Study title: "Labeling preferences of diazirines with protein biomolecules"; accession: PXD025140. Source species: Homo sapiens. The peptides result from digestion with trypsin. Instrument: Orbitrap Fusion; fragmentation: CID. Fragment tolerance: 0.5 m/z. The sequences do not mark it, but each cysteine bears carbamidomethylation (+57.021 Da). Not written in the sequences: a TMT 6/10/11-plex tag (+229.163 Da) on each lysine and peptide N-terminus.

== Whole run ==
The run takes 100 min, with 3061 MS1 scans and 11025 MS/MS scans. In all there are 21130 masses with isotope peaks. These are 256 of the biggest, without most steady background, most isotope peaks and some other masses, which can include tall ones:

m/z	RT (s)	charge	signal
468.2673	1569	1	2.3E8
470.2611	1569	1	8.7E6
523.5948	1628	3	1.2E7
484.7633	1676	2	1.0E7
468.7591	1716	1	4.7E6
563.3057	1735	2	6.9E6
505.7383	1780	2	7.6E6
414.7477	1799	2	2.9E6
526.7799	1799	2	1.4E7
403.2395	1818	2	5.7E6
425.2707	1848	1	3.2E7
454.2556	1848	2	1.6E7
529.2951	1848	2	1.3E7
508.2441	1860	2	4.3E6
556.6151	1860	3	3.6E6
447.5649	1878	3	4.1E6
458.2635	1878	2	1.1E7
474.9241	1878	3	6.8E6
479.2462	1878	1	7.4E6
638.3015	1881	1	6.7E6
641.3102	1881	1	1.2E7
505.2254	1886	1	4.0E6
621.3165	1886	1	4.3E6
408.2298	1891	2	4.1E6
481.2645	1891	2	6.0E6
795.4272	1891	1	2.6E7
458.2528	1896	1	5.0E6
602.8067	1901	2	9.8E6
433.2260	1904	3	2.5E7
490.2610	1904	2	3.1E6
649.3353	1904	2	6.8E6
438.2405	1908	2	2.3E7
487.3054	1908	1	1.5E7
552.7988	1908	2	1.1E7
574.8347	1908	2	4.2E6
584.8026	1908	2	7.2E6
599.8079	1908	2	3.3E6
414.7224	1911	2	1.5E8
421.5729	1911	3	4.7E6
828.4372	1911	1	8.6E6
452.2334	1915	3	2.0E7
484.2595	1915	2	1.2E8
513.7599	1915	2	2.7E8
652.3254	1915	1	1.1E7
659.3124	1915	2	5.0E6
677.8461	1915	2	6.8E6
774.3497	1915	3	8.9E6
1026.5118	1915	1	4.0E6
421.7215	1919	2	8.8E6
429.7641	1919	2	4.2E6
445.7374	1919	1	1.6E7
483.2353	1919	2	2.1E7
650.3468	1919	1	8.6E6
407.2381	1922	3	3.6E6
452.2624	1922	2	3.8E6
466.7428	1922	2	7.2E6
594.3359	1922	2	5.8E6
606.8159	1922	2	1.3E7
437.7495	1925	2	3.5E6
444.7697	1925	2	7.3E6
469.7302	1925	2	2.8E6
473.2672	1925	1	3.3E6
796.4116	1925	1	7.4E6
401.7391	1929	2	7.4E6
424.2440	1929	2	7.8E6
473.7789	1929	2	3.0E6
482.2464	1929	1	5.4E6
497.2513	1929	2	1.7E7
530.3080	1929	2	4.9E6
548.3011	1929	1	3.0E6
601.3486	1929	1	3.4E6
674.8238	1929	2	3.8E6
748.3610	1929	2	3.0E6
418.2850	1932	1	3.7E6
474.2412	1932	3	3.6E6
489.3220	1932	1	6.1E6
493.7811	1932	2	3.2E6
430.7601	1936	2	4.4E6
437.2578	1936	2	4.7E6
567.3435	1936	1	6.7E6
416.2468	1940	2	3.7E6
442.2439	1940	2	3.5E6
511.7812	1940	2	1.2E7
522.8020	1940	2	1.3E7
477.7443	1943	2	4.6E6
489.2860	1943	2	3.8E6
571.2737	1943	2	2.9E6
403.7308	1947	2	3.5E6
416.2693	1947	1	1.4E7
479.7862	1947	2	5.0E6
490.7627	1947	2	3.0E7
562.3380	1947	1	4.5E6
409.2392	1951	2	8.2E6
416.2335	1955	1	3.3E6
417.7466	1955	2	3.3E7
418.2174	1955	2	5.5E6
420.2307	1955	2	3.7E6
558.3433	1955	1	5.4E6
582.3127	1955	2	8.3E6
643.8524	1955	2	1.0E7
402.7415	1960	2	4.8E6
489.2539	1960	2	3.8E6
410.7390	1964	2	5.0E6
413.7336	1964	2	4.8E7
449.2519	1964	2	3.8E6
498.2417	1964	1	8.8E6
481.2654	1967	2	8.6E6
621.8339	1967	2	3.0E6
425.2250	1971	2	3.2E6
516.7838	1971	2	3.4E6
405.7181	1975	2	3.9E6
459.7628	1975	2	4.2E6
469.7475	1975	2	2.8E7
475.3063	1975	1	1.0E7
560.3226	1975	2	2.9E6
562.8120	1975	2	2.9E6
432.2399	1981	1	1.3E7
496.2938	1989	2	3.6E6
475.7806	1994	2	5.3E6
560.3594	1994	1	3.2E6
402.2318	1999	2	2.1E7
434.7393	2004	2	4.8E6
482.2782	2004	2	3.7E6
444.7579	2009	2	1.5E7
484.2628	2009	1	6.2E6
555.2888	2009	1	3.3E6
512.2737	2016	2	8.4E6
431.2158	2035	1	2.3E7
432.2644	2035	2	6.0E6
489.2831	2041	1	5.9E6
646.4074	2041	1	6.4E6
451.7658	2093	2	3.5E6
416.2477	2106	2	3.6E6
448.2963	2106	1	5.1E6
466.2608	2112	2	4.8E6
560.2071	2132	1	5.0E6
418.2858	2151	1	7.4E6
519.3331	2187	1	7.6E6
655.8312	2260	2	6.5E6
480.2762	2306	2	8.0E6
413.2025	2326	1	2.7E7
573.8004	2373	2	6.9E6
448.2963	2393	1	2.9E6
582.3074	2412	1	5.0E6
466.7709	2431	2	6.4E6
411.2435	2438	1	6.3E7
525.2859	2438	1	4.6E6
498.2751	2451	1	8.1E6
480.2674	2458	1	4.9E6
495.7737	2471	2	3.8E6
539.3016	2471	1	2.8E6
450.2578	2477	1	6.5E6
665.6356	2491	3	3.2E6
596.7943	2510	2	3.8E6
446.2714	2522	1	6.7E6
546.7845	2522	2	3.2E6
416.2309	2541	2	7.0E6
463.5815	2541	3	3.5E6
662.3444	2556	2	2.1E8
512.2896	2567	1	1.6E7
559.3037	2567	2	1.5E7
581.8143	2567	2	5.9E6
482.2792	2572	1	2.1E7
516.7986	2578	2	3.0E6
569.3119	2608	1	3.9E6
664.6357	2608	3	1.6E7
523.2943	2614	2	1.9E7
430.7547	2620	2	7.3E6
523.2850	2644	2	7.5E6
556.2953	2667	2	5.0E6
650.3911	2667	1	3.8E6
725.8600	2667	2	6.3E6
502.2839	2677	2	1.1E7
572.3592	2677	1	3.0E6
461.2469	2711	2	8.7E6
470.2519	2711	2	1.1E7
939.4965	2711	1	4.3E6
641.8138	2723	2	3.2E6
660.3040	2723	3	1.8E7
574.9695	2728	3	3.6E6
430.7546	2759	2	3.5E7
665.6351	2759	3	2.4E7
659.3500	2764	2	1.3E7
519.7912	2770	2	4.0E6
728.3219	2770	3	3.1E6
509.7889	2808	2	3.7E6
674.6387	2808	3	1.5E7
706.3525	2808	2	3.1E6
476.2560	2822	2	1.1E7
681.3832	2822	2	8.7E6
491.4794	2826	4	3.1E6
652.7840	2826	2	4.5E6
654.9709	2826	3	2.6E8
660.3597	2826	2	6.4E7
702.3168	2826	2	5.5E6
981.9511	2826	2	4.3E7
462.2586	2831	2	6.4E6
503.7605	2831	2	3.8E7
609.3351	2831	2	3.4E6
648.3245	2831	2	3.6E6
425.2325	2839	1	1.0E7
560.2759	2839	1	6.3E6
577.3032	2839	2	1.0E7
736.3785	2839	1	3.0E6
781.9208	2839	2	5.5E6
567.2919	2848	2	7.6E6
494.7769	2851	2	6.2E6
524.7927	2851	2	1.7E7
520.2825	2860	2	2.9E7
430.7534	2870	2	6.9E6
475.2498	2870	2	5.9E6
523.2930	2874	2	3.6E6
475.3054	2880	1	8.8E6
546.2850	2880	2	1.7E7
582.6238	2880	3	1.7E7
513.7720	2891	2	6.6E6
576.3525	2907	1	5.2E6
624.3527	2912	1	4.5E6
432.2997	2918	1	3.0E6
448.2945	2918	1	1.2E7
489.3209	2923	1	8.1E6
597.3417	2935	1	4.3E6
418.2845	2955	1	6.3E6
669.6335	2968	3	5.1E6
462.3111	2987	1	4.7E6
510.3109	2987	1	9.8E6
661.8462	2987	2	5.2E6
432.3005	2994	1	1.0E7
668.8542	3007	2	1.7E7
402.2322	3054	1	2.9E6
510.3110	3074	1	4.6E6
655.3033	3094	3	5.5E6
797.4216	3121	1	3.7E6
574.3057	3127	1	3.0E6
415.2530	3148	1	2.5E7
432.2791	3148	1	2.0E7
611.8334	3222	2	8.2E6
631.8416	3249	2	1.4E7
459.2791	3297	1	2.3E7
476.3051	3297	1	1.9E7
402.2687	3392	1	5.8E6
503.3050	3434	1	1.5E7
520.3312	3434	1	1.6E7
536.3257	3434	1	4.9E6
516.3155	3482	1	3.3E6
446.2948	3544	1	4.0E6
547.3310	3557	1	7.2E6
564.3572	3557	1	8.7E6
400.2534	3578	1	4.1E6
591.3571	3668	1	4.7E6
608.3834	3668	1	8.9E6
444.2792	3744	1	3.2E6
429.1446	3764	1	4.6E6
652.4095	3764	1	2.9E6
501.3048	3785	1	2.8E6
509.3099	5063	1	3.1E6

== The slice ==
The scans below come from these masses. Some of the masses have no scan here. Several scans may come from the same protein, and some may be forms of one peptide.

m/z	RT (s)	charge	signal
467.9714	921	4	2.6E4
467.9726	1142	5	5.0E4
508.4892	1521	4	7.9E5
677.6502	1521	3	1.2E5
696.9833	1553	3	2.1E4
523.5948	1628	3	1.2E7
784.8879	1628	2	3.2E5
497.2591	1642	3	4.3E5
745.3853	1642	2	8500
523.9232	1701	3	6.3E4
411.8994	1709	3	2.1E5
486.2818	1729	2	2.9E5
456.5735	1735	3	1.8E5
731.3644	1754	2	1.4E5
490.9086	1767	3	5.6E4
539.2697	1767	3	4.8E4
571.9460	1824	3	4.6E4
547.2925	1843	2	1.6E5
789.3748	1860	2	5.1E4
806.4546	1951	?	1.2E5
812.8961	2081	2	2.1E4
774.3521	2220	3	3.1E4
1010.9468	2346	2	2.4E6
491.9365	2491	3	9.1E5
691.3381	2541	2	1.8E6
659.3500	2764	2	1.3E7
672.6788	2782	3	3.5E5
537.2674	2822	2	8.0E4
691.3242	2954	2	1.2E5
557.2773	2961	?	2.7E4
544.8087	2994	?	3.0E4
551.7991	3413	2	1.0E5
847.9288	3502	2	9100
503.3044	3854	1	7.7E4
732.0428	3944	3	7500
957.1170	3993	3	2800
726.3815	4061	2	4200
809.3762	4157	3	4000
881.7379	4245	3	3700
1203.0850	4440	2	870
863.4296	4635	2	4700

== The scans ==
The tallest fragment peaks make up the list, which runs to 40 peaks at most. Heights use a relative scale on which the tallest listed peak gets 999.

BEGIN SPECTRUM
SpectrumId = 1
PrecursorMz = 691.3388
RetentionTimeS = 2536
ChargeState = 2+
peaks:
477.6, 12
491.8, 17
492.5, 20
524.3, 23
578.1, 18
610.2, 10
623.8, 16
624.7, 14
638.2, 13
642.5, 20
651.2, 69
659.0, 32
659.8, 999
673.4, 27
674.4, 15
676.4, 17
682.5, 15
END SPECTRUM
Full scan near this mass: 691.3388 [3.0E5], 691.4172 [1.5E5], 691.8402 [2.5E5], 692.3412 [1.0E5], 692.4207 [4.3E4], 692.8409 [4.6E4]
Sequences that fit:
  M(+15.99)NTNPSRGPY | 60%
Fragment assignments: 492.5 y4

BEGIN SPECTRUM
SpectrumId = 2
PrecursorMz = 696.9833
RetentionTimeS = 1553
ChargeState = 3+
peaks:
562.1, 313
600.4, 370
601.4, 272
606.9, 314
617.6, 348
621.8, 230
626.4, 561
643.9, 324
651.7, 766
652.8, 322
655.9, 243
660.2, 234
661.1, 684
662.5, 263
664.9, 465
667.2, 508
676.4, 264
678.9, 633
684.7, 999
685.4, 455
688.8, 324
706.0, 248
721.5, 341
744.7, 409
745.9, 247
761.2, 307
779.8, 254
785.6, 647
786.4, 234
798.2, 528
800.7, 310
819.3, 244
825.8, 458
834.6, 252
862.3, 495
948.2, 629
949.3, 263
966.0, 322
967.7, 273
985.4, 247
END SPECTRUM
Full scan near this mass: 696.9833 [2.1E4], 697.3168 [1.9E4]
Sequences that fit:
  HGSSSGSSSHYGQHGSGSR with an M+1 precursor | 40%
Fragment assignments: 600.4 y6, 785.6 y8, 685.4 b5, 786.4 y8 13C

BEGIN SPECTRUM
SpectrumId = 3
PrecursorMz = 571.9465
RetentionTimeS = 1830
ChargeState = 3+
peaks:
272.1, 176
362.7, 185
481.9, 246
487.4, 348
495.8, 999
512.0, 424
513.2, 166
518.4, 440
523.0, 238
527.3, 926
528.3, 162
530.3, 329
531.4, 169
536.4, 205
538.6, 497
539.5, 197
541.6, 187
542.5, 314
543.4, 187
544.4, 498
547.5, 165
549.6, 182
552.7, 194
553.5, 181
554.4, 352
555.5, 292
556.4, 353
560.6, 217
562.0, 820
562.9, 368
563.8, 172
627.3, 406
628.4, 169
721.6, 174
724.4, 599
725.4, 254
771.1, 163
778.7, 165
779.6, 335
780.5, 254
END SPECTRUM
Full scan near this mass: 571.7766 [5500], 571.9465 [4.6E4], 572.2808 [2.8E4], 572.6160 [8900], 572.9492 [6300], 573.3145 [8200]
Sequences that fit:
  SRECNNPPPSGGGR | 90%
Fragment assignments: 530.3 y6, 627.3 y7, 724.4 y8, 362.7 y8++, 495.8 b6++, 544.4 b7++, 272.1 y3-NH3, 628.4 y7 13C, 725.4 y8 13C

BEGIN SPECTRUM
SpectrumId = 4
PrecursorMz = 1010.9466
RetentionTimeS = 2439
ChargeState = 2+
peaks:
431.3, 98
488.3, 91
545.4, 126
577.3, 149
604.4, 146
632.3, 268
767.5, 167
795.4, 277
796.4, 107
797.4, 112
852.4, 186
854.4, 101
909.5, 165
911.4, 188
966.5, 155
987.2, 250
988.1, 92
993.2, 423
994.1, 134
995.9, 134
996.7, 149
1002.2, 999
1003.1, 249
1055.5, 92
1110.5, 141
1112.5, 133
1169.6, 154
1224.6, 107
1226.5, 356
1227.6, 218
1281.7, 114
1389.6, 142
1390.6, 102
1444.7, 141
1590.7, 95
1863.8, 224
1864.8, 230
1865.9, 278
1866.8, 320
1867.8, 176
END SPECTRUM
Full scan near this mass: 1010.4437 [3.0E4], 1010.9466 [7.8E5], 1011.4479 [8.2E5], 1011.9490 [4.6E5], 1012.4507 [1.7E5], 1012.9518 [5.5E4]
Sequences that fit:
  GGSGGSYGGGGSGGGYGGGSGSR | 99%
Fragment assignments: 577.3 y7, 797.4 y9, 854.4 y10, 911.4 y11, 1055.5 y13, 1112.5 y14, 1169.6 y15, 1226.5 y16, 1389.6 y17, 1590.7 y20, 431.3 b3, 488.3 b4, 545.4 b5, 632.3 b6, 795.4 b7, 852.4 b8, 909.5 b9, 966.5 b10, 1110.5 b12, 1224.6 b14, 1281.7 b15, 1444.7 b16, 604.4 a6, 767.5 a7 or y19++, 1002.2 precursor-H2O++, 796.4 b7 13C, 1227.6 y16 13C, 1390.6 y17 13C

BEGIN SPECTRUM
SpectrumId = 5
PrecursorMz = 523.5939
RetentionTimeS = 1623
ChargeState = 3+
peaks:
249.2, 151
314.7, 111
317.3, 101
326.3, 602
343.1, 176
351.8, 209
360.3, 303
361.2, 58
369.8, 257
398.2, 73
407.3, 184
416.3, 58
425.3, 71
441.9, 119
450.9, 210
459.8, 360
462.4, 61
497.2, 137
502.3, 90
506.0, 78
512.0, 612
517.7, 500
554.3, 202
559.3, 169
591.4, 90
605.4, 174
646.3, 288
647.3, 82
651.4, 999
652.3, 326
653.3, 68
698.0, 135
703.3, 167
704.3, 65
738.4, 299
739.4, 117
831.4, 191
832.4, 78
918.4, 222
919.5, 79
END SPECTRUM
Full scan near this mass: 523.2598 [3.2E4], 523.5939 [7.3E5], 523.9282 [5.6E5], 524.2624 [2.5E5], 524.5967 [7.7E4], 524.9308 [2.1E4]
Sequences that fit:
  QGSGSGQSPGHGQR | 99%
Fragment assignments: 360.3 y3, 497.2 y4, 249.2 y4++, 554.3 y5, 651.4 y6, 326.3 y6++, 738.4 y7, 369.8 y7++, 462.4 y9++, 506.0 y10++, 502.3 b3, 559.3 b4, 646.3 b5, 703.3 b6, 831.4 b7, 416.3 b7++, 918.4 b8, 459.8 b8++, 605.4 b11++, 698.0 b13++, 398.2 b2-NH3, 407.3 b7-H2O++, 450.9 b8-H2O++, 517.7 precursor-H2O+++, 361.2 y3 13C, 647.3 b5 13C, 652.3 y6 13C, 704.3 b6 13C, 739.4 y7 13C, 832.4 b7 13C, 919.5 b8 13C

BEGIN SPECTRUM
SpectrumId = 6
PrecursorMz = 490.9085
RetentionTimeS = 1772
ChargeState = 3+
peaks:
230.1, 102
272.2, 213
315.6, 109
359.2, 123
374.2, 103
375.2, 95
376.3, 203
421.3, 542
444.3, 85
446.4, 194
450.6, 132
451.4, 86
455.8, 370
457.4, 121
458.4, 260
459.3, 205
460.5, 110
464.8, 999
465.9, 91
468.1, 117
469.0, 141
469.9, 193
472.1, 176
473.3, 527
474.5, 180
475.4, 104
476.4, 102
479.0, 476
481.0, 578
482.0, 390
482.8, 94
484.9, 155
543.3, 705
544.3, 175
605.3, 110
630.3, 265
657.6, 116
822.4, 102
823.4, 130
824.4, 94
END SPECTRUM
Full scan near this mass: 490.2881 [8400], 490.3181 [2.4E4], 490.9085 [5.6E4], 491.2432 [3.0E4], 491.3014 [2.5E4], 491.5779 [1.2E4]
Sequences that fit:
  HGSGSGQ(+0.98)SPSPSR | 90%
Fragment assignments: 359.2 y3, 446.4 y4, 543.3 y5, 272.2 y5++, 630.3 y6, 315.6 y6++, 481.0 y10++, 421.3 b7++, 464.8 b8++, 605.3 b11++, 823.4 b7-H2O, 455.8 b8-H2O++, 544.3 y5 13C

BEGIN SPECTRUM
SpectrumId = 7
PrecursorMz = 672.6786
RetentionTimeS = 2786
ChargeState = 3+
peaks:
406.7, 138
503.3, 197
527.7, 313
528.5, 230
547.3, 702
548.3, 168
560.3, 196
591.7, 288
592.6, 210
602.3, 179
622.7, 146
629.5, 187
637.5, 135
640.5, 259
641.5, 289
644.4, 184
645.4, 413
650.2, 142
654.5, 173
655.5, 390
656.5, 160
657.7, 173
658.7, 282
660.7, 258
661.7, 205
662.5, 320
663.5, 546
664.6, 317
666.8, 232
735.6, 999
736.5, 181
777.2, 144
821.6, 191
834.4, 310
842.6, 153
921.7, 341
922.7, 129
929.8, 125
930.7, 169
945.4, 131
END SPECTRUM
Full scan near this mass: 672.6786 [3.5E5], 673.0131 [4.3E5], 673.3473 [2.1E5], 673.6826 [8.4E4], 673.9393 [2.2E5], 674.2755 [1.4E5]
Sequences that fit:
  RLQGQLEQGDDTAAER | 99%
Fragment assignments: 547.3 y5, 662.5 y6, 777.2 y7, 834.4 y8, 406.7 b5++, 527.7 b7++, 591.7 b8++, 735.6 b11++, 821.6 b13++, 921.7 b15++, 644.4 y6-H2O, 548.3 y5 13C

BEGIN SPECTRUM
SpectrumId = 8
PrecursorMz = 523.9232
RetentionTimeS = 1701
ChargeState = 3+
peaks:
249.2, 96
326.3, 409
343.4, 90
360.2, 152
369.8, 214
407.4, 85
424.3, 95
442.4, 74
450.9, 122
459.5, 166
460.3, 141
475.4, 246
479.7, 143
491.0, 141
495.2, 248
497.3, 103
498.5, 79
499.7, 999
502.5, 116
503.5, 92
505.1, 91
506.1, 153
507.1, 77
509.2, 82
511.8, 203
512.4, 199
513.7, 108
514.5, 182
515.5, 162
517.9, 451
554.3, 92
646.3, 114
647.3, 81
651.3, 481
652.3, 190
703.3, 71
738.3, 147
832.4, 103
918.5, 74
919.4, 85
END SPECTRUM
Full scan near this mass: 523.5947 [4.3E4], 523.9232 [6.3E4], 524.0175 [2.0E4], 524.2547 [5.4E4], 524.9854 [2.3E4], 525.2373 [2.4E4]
Compared with scan 5, the neutral mass is about 0.99 Da heavier. Shared peaks include scan 5's y4, y4++, y5, y6, y6++, y7, y7++ and y10++.
Sequences that fit:
  QGSGSGQ(+0.98)SPGHGQR | 85%
  Q(+0.98)GSGSGQSPGHGQR | 15%
Positional isomers that this scan does not fully resolve.
Fragment assignments (best match): 360.2 y3, 497.3 y4, 249.2 y4++, 554.3 y5, 651.3 y6, 326.3 y6++, 738.3 y7, 369.8 y7++, 506.1 y10++, 646.3 b5, 703.3 b6, 832.4 b7, 919.4 b8, 499.7 b9-H2O++, 517.9 precursor-H2O+++, 652.3 y6 13C

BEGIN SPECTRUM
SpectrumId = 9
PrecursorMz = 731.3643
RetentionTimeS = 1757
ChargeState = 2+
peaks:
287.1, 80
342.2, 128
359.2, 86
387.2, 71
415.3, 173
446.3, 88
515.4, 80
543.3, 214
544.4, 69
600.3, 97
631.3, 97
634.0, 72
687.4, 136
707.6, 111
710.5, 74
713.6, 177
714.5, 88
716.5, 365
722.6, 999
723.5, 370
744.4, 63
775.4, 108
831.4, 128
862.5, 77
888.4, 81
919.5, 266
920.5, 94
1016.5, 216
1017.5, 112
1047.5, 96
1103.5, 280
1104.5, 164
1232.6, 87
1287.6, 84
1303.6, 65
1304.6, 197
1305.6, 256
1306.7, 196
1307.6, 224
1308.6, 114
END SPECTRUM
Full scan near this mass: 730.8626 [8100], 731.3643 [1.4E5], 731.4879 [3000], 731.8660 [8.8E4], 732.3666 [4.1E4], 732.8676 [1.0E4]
Sequences that fit:
  GQQGSGSGQSPSR | 99%
Fragment assignments: 359.2 y3, 446.3 y4, 631.3 y6, 775.4 y8, 862.5 y9, 919.5 y10, 1047.5 y11, 287.1 b1, 415.3 b2, 543.3 b3, 600.3 b4, 687.4 b5, 744.4 b6, 831.4 b7, 888.4 b8, 1016.5 b9, 1103.5 b10, 1287.6 b12, 342.2 y3-NH3, 387.2 a2, 515.4 a3, 722.6 precursor-H2O++, 544.4 b3 13C, 920.5 y10 13C, 1017.5 b9 13C, 1104.5 b10 13C

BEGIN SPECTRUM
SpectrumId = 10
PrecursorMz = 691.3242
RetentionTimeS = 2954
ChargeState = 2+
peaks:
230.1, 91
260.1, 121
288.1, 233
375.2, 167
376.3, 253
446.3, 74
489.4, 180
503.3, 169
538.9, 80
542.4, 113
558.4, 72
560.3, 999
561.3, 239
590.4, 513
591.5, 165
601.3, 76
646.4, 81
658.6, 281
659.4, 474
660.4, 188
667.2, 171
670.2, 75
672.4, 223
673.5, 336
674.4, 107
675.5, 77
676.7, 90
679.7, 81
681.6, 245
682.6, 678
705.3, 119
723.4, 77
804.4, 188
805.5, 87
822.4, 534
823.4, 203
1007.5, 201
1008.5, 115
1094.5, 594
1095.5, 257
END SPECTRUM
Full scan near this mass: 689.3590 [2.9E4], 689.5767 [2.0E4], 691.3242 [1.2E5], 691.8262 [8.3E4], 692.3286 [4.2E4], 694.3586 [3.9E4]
Sequences that fit:
  EMTDDDSAIR | 95%
Fragment assignments: 288.1 y2, 446.3 y4, 1094.5 b8, 682.6 precursor-H2O++, 1095.5 b8 13C

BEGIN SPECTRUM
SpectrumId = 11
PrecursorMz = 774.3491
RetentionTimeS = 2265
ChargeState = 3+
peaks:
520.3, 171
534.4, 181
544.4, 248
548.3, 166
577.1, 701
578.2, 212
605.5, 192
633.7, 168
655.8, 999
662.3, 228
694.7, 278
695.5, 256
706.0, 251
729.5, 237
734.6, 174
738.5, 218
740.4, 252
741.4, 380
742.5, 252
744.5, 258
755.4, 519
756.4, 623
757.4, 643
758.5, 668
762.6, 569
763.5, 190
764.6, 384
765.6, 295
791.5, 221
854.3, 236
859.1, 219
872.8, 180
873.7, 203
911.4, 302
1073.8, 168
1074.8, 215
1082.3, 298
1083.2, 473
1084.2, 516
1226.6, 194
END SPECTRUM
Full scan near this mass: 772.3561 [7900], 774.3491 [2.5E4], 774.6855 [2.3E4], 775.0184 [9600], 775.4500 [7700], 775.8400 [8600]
Against scan 4, the neutral mass is about 300.15 Da heavier. Shared peaks include scan 4's y10, y11 and y16.
Sequences that fit:
  GSRGGSGGSYGGGGSGGGYGGGSGSR | 99%
Fragment assignments: 520.3 y6, 740.4 y8, 854.3 y10, 911.4 y11, 1226.6 y16, 633.7 b13++, 662.3 b14++, 706.0 b15++, 734.6 b16++, 762.6 b17++, 791.5 b18++, 872.8 b19++, 1073.8 b25++, 859.1 y22-H2O++, 548.3 b10++ or y14-NH3++, 577.1 y7 or b11++, 605.5 b12++ or y16-NH3++

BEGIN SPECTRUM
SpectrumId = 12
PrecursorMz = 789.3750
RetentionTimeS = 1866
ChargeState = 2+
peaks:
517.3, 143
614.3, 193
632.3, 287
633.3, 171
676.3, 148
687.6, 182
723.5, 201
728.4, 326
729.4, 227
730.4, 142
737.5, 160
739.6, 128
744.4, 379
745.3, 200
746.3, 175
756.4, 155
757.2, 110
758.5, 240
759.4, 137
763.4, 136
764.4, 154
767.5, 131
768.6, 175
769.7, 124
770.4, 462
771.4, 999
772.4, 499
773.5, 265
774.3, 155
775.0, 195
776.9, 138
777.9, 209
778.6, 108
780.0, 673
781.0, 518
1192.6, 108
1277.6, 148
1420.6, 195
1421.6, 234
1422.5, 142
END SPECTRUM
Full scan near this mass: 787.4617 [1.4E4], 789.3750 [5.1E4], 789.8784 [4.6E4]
Sequences that fit:
  AGSSGSSSGGGGGGPGGR | 90%
Fragment assignments: 614.3 y8, 728.4 y10, 1277.6 y17, 676.3 b6, 763.4 b7, 1192.6 b14, 780.0 precursor-H2O++

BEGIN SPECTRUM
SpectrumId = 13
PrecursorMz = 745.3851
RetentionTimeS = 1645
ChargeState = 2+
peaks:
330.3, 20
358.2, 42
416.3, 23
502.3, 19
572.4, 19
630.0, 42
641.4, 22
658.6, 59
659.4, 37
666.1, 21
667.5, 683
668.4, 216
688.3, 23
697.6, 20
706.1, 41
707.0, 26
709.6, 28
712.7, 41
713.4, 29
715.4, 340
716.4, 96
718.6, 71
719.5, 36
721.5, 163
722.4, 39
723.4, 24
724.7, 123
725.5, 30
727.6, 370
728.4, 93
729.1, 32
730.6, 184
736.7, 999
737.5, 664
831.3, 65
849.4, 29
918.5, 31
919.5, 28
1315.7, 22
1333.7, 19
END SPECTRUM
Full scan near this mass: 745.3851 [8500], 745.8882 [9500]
Sequences that fit:
  QGSGSGQSPSRGR | 99%
Fragment assignments: 572.4 y5, 358.2 b1, 502.3 b3, 831.3 b7, 918.5 b8, 1315.7 b12, 641.4 y6-H2O, 736.7 precursor-H2O++

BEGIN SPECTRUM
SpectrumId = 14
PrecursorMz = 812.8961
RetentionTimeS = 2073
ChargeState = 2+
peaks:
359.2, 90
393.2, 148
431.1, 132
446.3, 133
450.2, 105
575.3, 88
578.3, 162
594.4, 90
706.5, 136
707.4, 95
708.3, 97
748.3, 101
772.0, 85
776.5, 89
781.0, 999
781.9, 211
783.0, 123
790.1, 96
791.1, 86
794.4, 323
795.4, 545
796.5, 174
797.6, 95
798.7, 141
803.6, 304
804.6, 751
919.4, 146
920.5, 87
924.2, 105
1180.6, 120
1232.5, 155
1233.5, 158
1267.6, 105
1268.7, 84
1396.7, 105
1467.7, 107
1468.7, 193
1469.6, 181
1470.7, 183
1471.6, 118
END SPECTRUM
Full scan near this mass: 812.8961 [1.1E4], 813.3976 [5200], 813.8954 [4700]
Against scan 9, this peptide measures about 163.06 Da heavier. Shared peaks include that scan's y3, y4 and y10. Moved by the same mass: that scan's b1 to 450.2 (b2 here), b2 to 578.3 (b3 here), b3 to 706.5 (b4 here).
Sequences that fit:
  YGQQGSGSGQSPSR | 90%
Fragment assignments: 359.2 y3, 446.3 y4, 919.4 y10, 1232.5 y13, 393.2 b1, 450.2 b2, 578.3 b3, 706.5 b4, 803.6 precursor-H2O++, 920.5 y10 13C

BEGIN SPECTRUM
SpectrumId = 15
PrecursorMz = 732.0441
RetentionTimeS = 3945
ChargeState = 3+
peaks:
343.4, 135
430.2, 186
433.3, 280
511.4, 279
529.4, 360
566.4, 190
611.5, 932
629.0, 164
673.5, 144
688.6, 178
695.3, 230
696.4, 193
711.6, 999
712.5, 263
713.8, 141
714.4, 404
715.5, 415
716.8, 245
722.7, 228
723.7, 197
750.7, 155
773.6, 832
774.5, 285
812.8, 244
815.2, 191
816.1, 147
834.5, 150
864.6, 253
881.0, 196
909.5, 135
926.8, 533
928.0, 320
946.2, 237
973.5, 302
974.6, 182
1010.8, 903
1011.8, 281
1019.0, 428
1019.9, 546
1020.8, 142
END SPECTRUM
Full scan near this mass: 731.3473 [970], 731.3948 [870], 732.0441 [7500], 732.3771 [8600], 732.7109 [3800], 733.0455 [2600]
Sequences that fit:
  LVESDAEAEAVREVYER | 99%
Fragment assignments: 566.4 y4, 695.3 y5, 511.4 y8++, 611.5 y10++, 711.6 y12++, 812.8 y14++, 926.8 y16++, 343.4 b1, 773.6 b5, 973.5 b7, 750.7 b12++, 815.2 b13++, 864.6 b14++, 946.2 b15++, 1010.8 b16++, 774.5 b5 13C, 974.6 b7 13C

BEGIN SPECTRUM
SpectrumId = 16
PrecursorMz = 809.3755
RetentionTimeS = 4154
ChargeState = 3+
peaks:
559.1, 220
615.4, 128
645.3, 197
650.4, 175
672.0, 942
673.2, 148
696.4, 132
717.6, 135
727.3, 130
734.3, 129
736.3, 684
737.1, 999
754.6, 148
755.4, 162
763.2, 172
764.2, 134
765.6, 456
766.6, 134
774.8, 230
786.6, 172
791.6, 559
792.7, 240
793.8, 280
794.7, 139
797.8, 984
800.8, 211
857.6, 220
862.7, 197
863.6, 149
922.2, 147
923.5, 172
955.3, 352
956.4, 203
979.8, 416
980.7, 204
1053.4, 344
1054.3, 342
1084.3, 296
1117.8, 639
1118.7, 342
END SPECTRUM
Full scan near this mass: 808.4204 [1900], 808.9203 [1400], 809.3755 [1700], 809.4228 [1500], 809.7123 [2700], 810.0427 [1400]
Sequences that fit:
  EIETYHNLLEGGQEDFESS | 99%
Fragment assignments: 955.3 y9, 1084.3 y10, 615.4 b8++, 672.0 b9++, 736.3 b10++, 793.8 b12++, 857.6 b13++, 922.2 b14++, 979.8 b15++, 1053.4 b16++, 1117.8 b17++, 956.4 y9 13C

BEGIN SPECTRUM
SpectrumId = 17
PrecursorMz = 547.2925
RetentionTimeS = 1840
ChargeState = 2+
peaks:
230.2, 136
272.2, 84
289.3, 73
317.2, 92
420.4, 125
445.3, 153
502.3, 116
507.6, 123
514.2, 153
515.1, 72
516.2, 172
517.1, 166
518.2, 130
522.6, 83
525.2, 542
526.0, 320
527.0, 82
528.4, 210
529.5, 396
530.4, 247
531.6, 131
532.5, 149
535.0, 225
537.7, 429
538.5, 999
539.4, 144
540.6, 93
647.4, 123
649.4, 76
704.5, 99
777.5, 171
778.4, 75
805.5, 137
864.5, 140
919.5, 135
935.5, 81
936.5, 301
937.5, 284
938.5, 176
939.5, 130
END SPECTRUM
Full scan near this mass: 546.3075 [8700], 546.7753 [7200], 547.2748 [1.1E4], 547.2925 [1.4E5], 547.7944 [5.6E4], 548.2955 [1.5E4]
Sequences that fit:
  SGATTGTGGR | 99%
Fragment assignments: 649.4 y7, 777.5 y9, 317.2 b1, 445.3 b3, 647.4 b5, 704.5 b6, 805.5 b7, 919.5 b9, 272.2 y3-NH3, 528.4 b4-H2O, 538.5 precursor-H2O++, 778.4 y9 13C

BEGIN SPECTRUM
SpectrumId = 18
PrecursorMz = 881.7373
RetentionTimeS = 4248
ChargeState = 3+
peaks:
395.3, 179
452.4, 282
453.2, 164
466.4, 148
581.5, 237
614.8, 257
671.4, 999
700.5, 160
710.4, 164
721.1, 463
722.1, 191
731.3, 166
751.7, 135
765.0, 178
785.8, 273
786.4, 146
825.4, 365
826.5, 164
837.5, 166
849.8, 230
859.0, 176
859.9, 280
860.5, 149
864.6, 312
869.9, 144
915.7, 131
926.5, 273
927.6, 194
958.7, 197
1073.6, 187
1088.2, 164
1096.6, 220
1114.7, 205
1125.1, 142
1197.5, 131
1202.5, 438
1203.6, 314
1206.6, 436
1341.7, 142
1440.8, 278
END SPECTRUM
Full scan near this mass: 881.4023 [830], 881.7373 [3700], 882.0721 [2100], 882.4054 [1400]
Sequences that fit:
  ENPSEEAQNLVEFTDEEGYGR with an M+1 precursor | 90%
Fragment assignments: 395.3 y3, 452.4 y4, 581.5 y5, 710.4 y6, 825.4 y7, 926.5 y8, 1073.6 y9, 1202.5 y10, 765.0 y13++, 864.6 y15++, 786.4 b5, 915.7 b6, 1114.7 b8, 1341.7 b10, 671.4 b10++, 1440.8 b11, 721.1 b11++, 785.8 b12++, 859.0 b13++, 826.5 y7 13C, 927.6 y8 13C, 1203.6 y10 13C

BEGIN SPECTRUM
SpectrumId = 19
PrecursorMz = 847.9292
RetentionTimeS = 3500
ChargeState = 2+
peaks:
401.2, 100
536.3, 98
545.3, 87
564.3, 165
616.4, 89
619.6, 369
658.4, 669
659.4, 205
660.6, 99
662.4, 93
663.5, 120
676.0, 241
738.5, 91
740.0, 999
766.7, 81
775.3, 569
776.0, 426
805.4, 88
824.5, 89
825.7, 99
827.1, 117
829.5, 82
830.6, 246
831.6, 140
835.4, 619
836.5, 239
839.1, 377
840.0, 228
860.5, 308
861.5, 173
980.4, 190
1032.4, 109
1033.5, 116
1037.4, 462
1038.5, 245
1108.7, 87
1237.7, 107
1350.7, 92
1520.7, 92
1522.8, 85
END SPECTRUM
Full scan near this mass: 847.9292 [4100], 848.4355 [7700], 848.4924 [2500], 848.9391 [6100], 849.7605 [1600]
Sequences that fit:
  GNYVGDSDLQLER | 99%
Fragment assignments: 545.3 y4, 658.4 y5, 860.5 y7, 1032.4 y9, 401.2 b2, 564.3 b3, 663.5 b4, 835.4 b6, 1037.4 b8, 1520.7 b12, 536.3 a3, 839.1 precursor-H2O++, 659.4 y5 13C, 836.5 b6 13C, 861.5 y7 13C, 1038.5 b8 13C

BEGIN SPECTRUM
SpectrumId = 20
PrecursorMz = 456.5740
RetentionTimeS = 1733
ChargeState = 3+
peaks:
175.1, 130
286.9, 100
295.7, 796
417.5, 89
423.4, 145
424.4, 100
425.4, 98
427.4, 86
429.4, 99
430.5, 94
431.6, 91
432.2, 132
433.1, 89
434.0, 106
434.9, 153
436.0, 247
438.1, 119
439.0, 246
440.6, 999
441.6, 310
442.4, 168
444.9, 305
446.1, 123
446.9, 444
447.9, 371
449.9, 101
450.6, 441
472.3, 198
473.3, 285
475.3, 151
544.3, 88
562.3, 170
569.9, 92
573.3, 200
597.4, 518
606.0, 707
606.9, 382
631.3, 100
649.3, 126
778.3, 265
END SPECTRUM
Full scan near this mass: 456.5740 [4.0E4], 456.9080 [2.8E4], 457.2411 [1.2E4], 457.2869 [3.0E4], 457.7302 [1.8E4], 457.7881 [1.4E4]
Sequences that fit:
  SSASSETGTRR | 99%
Fragment assignments: 175.1 y1, 432.2 y3, 295.7 y5++, 446.9 y8++, 475.3 b3, 562.3 b4, 649.3 b5, 778.3 b6, 440.6 b7++, 597.4 b10++, 472.3 y4-NH3, 573.3 y5-NH3, 544.3 b4-H2O, 631.3 b5-H2O, 450.6 precursor-H2O+++

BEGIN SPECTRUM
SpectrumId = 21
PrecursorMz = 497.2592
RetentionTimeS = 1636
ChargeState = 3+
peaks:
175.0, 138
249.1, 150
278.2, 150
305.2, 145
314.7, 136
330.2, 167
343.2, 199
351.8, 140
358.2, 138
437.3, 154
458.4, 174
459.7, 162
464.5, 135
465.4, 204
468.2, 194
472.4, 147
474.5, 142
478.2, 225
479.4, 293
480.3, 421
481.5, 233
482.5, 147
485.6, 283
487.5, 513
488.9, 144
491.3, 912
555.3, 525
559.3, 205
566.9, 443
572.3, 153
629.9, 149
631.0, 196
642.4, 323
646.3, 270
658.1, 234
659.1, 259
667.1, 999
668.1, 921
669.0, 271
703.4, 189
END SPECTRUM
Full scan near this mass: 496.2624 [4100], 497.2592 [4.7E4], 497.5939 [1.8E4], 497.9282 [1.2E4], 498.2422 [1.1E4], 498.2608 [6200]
Sequences that fit:
  QGSGSGQSPSRGR | 99%
Fragment assignments: 175.0 y1, 572.3 y5, 566.9 y12++, 358.2 b1, 559.3 b4, 646.3 b5, 703.4 b6, 459.7 b8++, 629.9 b11++, 330.2 y6++ or a1, 491.3 precursor-H2O+++

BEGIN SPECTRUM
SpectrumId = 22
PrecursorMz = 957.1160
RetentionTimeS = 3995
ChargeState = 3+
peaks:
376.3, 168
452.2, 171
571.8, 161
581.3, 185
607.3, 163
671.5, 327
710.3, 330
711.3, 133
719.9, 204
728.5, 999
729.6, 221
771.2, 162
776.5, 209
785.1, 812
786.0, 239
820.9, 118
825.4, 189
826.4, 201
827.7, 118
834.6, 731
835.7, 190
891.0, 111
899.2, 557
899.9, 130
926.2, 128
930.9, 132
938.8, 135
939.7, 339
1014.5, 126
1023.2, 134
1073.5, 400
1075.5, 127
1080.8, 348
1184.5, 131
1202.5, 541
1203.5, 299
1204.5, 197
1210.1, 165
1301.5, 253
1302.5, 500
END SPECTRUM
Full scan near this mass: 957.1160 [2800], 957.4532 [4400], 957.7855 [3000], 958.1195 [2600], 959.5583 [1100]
Sequences that fit:
  ARENPSEEAQNLVEFTDEEGYGR | 99%
Fragment assignments: 452.2 y4, 581.3 y5, 710.3 y6, 825.4 y7, 1073.5 y9, 1202.5 y10, 1301.5 y11, 571.8 b8++, 607.3 b9++, 671.5 b10++, 728.5 b11++, 785.1 b12++, 834.6 b13++, 899.2 b14++, 1023.2 b16++, 1080.8 b17++, 1210.1 b19++, 1184.5 y10-H2O, 1014.5 b16-NH3++ or b16-H2O++, 711.3 y6 13C, 1203.5 y10 13C

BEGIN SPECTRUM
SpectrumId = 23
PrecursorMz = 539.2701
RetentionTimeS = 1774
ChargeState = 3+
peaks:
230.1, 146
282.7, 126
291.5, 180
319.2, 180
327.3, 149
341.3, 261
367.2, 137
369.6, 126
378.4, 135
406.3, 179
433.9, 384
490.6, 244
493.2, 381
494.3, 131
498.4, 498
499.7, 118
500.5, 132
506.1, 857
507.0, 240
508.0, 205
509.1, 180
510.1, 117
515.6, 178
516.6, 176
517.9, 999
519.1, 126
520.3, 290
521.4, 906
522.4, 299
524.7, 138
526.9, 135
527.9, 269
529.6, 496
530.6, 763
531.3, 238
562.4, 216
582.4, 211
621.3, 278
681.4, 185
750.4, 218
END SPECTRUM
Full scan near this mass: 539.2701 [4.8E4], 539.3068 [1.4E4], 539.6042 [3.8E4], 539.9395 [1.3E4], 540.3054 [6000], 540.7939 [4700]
Sequences that fit:
  HSQVGQEQSSGSR | 99%
Fragment assignments: 319.2 y3, 406.3 y4, 493.2 y5, 621.3 y6, 750.4 y7, 517.9 y10++, 582.4 b3, 681.4 b4, 341.3 b4++, 433.9 b6++, 498.4 b7++, 562.4 b8++, 494.3 y5 13C

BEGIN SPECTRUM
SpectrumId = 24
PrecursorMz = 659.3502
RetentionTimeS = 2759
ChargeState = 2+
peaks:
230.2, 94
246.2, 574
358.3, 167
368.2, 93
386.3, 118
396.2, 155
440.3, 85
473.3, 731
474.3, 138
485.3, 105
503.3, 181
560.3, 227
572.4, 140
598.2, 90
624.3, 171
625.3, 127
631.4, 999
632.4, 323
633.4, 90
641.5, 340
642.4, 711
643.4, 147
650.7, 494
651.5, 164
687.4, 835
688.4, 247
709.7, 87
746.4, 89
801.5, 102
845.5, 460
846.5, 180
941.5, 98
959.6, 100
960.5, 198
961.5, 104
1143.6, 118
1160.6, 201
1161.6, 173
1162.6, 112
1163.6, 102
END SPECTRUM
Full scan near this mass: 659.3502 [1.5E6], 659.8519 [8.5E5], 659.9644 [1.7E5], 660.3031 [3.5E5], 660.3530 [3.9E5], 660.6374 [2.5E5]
Sequences that fit:
  QDVDNASLAR | 99%
Fragment assignments: 246.2 y2, 631.4 y6, 746.4 y7, 845.5 y8, 960.5 y9, 358.3 b1, 473.3 b2, 572.4 b3, 687.4 b4, 801.5 b5, 959.6 b7, 1143.6 b9, 941.5 b7-H2O, 650.7 precursor-H2O++, 474.3 b2 13C, 632.4 y6 13C, 688.4 b4 13C, 846.5 y8 13C, 961.5 y9 13C

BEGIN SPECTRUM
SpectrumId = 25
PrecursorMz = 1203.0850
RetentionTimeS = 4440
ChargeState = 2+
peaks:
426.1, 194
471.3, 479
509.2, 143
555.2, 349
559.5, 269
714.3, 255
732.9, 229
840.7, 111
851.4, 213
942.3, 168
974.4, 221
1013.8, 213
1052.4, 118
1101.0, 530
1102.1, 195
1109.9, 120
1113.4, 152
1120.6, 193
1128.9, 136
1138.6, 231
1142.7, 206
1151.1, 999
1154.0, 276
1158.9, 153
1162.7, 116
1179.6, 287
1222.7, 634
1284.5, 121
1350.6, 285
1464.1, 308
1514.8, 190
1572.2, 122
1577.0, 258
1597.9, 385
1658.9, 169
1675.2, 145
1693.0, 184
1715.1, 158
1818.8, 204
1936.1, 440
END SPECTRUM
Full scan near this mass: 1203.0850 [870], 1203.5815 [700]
Sequences that fit:
  DIENQYETQITQIEHEVS | 99%
Fragment assignments: 471.3 y4, 942.3 y8, 1284.5 y11, 1577.0 y13, 1818.8 y15, 1222.7 b8, 1350.6 b9, 1464.1 b10, 1693.0 b12, 1101.0 b16++, 559.5 a3, 974.4 b6-H2O or y16++

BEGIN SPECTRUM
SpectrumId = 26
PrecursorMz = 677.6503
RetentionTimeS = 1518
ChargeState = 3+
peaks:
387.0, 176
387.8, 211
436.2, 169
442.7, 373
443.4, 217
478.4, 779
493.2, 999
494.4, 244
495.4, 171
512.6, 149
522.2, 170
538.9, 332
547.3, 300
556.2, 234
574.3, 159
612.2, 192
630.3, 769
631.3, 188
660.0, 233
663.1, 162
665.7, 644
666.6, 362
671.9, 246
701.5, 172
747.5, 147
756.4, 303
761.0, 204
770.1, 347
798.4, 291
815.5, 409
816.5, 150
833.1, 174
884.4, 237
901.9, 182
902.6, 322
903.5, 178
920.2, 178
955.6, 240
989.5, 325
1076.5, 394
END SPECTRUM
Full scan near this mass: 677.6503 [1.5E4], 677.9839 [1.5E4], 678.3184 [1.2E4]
Sequences that fit:
  HGSTSGQASSSGQHGSSSR | 99%
Fragment assignments: 436.2 y4, 493.2 y5, 630.3 y6, 815.5 y8, 989.5 y10, 1076.5 y11, 538.9 y11++, 574.3 y12++, 756.4 b6, 884.4 b7, 955.6 b8, 478.4 b8++, 522.2 b9++, 770.1 b14++, 920.2 b18-H2O++, 612.2 b4 or y6-H2O, 701.5 b13++ or y15-H2O++, 761.0 y16++ or b14-H2O++, 798.4 b15++ or y8-NH3, 833.1 y18++ or b16-H2O++, 671.9 precursor-H2O+++, 494.4 y5 13C, 631.3 y6 13C, 816.5 y8 13C

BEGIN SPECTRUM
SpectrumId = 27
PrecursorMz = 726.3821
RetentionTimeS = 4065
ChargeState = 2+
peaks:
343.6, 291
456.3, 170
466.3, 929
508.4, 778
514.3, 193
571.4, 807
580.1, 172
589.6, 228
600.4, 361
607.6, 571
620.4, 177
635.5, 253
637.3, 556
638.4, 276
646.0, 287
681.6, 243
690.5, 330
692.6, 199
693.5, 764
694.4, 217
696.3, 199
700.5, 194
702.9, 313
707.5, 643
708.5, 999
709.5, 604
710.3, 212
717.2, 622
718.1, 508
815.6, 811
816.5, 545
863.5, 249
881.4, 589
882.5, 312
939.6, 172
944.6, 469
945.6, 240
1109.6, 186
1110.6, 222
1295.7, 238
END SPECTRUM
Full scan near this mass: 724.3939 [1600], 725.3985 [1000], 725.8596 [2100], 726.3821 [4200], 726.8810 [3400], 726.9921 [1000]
Sequences that fit:
  LLDEDEIRGY | 99%
Fragment assignments: 508.4 y4, 637.3 y5, 881.4 y7, 1109.6 y9, 456.3 b2, 571.4 b3, 700.5 b4, 815.6 b5, 944.6 b6, 607.6 b8++, 620.4 y5-NH3, 863.5 y7-H2O, 717.2 precursor-H2O++, 638.4 y5 13C, 816.5 b5 13C, 882.5 y7 13C, 945.6 b6 13C

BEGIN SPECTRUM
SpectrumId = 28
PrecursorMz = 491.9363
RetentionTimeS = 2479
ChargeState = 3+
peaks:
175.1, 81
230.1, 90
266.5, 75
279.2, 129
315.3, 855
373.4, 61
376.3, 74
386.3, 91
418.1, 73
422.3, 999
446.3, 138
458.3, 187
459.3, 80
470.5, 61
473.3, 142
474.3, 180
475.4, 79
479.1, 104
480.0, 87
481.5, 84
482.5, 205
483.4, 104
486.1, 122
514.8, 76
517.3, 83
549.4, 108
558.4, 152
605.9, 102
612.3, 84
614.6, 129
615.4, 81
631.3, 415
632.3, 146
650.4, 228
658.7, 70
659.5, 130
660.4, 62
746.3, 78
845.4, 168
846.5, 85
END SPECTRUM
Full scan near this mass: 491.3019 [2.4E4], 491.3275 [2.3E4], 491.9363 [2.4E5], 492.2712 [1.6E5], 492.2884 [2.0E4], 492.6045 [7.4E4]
Relative to scan 24, this peptide measures about 156.10 Da heavier. The peaks in common include scan 24's y6, y7 and y8.
Sequences that fit:
  RQDVDNASLAR | 99%
Fragment assignments: 175.1 y1, 446.3 y4, 517.3 y5, 631.3 y6, 746.3 y7, 845.4 y8, 386.3 b1, 315.3 b3++, 422.3 b5++, 479.1 b6++, 514.8 b7++, 558.4 b8++, 650.4 b10++, 612.3 b3-NH3, 549.4 b8-H2O++, 605.9 b9-H2O++, 632.3 y6 13C, 846.5 y8 13C

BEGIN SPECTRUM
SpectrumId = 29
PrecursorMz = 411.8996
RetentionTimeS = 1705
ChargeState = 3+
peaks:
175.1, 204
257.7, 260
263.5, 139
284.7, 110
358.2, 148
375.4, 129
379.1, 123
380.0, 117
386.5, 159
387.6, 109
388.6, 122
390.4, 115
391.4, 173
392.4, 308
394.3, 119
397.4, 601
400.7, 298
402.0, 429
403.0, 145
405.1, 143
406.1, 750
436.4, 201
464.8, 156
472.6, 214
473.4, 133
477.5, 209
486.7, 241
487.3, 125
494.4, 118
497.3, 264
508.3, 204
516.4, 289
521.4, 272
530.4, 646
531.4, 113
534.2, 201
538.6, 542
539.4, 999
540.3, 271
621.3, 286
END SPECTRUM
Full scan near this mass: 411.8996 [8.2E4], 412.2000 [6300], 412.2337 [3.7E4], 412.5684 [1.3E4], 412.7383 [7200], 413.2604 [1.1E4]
Sequences that fit:
  QRVSGNTSR | 99%
Fragment assignments: 175.1 y1, 534.2 y5, 621.3 y6, 358.2 b1, 257.7 b2++, 436.4 b6++, 486.7 b7++, 530.4 b8++, 497.3 b2-NH3, 521.4 b8-H2O++, 406.1 precursor-H2O+++

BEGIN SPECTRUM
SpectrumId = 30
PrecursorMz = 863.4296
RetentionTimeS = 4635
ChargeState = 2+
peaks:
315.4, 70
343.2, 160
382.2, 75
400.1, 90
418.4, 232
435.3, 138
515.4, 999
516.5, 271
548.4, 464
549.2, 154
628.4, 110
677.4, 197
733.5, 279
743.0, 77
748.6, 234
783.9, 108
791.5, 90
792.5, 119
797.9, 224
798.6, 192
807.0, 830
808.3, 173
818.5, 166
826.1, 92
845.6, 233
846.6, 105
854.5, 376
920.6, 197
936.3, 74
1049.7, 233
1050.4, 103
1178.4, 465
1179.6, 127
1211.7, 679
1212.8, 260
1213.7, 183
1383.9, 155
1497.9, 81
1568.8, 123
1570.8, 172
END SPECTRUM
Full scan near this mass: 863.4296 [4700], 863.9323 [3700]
Sequences that fit:
  LGDLYEEEMREL | 99%
Fragment assignments: 548.4 y4, 677.4 y5, 1211.7 y9, 1383.9 y11, 515.4 b3, 628.4 b4, 791.5 b5, 920.6 b6, 1049.7 b7, 733.5 b10++, 382.2 b2-H2O, 315.4 a1, 854.5 precursor-H2O++, 516.5 b3 13C, 549.2 y4 13C, 1212.8 y9 13C

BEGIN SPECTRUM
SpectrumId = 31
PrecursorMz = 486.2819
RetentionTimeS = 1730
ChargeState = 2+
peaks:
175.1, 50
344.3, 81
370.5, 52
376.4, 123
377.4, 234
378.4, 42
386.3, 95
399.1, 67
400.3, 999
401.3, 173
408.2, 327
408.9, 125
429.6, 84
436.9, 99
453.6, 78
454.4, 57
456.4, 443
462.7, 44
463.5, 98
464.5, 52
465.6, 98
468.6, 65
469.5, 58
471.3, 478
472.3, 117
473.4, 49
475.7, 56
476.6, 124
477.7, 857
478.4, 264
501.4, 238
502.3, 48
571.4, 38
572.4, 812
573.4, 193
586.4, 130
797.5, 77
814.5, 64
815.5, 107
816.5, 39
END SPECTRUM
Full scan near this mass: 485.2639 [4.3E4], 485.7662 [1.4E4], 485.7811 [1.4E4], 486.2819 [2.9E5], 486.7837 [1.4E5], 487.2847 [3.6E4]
Sequences that fit:
  RDAPAGR | 95%
Fragment assignments: 175.1 y1, 400.3 y4, 471.3 y5, 586.4 y6, 386.3 b1, 501.4 b2, 572.4 b3, 797.5 b6, 477.7 precursor-H2O++, 401.3 y4 13C, 472.3 y5 13C, 502.3 b2 13C, 573.4 b3 13C

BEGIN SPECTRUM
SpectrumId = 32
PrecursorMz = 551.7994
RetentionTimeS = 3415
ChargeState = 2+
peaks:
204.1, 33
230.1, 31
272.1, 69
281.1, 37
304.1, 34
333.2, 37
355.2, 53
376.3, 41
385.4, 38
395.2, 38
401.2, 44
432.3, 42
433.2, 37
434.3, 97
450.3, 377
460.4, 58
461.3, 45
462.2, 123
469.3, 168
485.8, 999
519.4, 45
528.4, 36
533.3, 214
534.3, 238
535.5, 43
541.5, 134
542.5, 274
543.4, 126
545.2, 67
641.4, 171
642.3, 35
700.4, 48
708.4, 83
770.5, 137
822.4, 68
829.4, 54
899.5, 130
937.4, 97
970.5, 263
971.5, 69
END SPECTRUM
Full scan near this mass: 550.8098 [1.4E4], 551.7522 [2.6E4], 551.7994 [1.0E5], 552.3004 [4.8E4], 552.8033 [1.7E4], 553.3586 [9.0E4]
Sequences that fit:
  VQALEEAN | 99%
Fragment assignments: 204.1 y2, 333.2 y3, 462.2 y4, 528.4 b3, 641.4 b4, 770.5 b5, 899.5 b6, 970.5 b7, 642.3 b4 13C, 971.5 b7 13C

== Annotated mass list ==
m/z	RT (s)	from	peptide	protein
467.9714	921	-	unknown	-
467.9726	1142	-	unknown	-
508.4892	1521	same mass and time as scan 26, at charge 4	HGSTSGQASSSGQHGSSSR	HRNR, a contaminant
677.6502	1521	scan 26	HGSTSGQASSSGQHGSSSR	HRNR, a contaminant
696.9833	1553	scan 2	HGSSSGSSSHYGQHGSGSR with an M+1 precursor (only a guess)	HRNR, a contaminant, if the peptide is right
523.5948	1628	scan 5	QGSGSGQSPGHGQR	HRNR, a contaminant
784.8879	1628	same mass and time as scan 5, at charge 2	QGSGSGQSPGHGQR	HRNR, a contaminant
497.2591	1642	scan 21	QGSGSGQSPSRGR	HRNR, a contaminant
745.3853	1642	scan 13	QGSGSGQSPSRGR	HRNR, a contaminant
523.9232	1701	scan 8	QGSGSGQ(+0.98)SPGHGQR (site uncertain)	HRNR, a contaminant
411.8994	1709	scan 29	QRVSGNTSR	HNRNPC
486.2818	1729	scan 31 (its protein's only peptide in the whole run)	RDAPAGR	RPL8 (rests on one peptide)
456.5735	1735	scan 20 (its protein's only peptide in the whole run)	SSASSETGTRR	SAFB (rests on one peptide)
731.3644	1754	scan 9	GQQGSGSGQSPSR	HRNR, a contaminant
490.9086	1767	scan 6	HGSGSGQ(+0.98)SPSPSR	HRNR, a contaminant
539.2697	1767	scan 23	HSQVGQEQSSGSR	FLG, a contaminant
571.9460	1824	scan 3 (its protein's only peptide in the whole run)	SRECNNPPPSGGGR	C7 (rests on one peptide)
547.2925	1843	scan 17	SGATTGTGGR	PFAS
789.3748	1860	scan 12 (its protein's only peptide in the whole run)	AGSSGSSSGGGGGGPGGR	PRRC2A (rests on one peptide)
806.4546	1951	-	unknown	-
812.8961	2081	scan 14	YGQQGSGSGQSPSR	HRNR, a contaminant
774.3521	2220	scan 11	GSRGGSGGSYGGGGSGGGYGGGSGSR	KRT9 (or a close relative), a contaminant
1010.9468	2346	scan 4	GGSGGSYGGGGSGGGYGGGSGSR	KRT9 (or a close relative), a contaminant
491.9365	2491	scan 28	RQDVDNASLAR	VIM
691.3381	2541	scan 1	M(+15.99)NTNPSRGPY (uncertain)	RPL13A, if the peptide is right
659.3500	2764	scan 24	QDVDNASLAR	VIM
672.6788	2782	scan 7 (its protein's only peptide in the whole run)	RLQGQLEQGDDTAAER	ABCF1 (rests on one peptide)
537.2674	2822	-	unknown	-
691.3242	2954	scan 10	EMTDDDSAIR	DHX30
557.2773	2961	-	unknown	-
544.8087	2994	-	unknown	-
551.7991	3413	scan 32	VQALEEAN	KRT9 (or a close relative), a contaminant
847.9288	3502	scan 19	GNYVGDSDLQLER	TUBB3
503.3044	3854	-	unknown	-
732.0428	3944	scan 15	LVESDAEAEAVREVYER	CRNKL1
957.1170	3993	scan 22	ARENPSEEAQNLVEFTDEEGYGR	SF3A3
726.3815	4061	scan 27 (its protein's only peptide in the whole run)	LLDEDEIRGY	HTATSF1 (rests on one peptide)
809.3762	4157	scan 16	EIETYHNLLEGGQEDFESS	KRT9 (or a close relative), a contaminant
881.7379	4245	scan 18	ENPSEEAQNLVEFTDEEGYGR with an M+1 precursor	SF3A3
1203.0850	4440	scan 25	DIENQYETQITQIEHEVS	KRT9 (or a close relative), a contaminant
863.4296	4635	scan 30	LGDLYEEEMREL	VIM

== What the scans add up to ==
- Scans 4, 11, 16, 25 and 32: 5 peptides of Keratin, type I cytoskeletal 9 (KRT9, P35527), a common contaminant. These scans cover residues 171-178, 340-357, 450-468 and 488-513 of its 623 residues.
- Scans 5, 6, 8, 9, 13, 14, 21 and 26: 6 peptides of Hornerin (HRNR, Q86YZ3), a common contaminant. These scans cover residues 377-395, 533-545, 649-664 and 1118-1131 of its 2850 residues. Scan 2 may belong here too.
- Scans 18 and 22: 2 peptides of Splicing factor 3A subunit 3 (SF3A3, Q12874). These scans cover residues 116-138 of its 501 residues.
- Scans 24, 28 and 30: 3 peptides of Vimentin (VIM, P08670). These scans cover residues 146-157 and 207-217 of its 466 residues.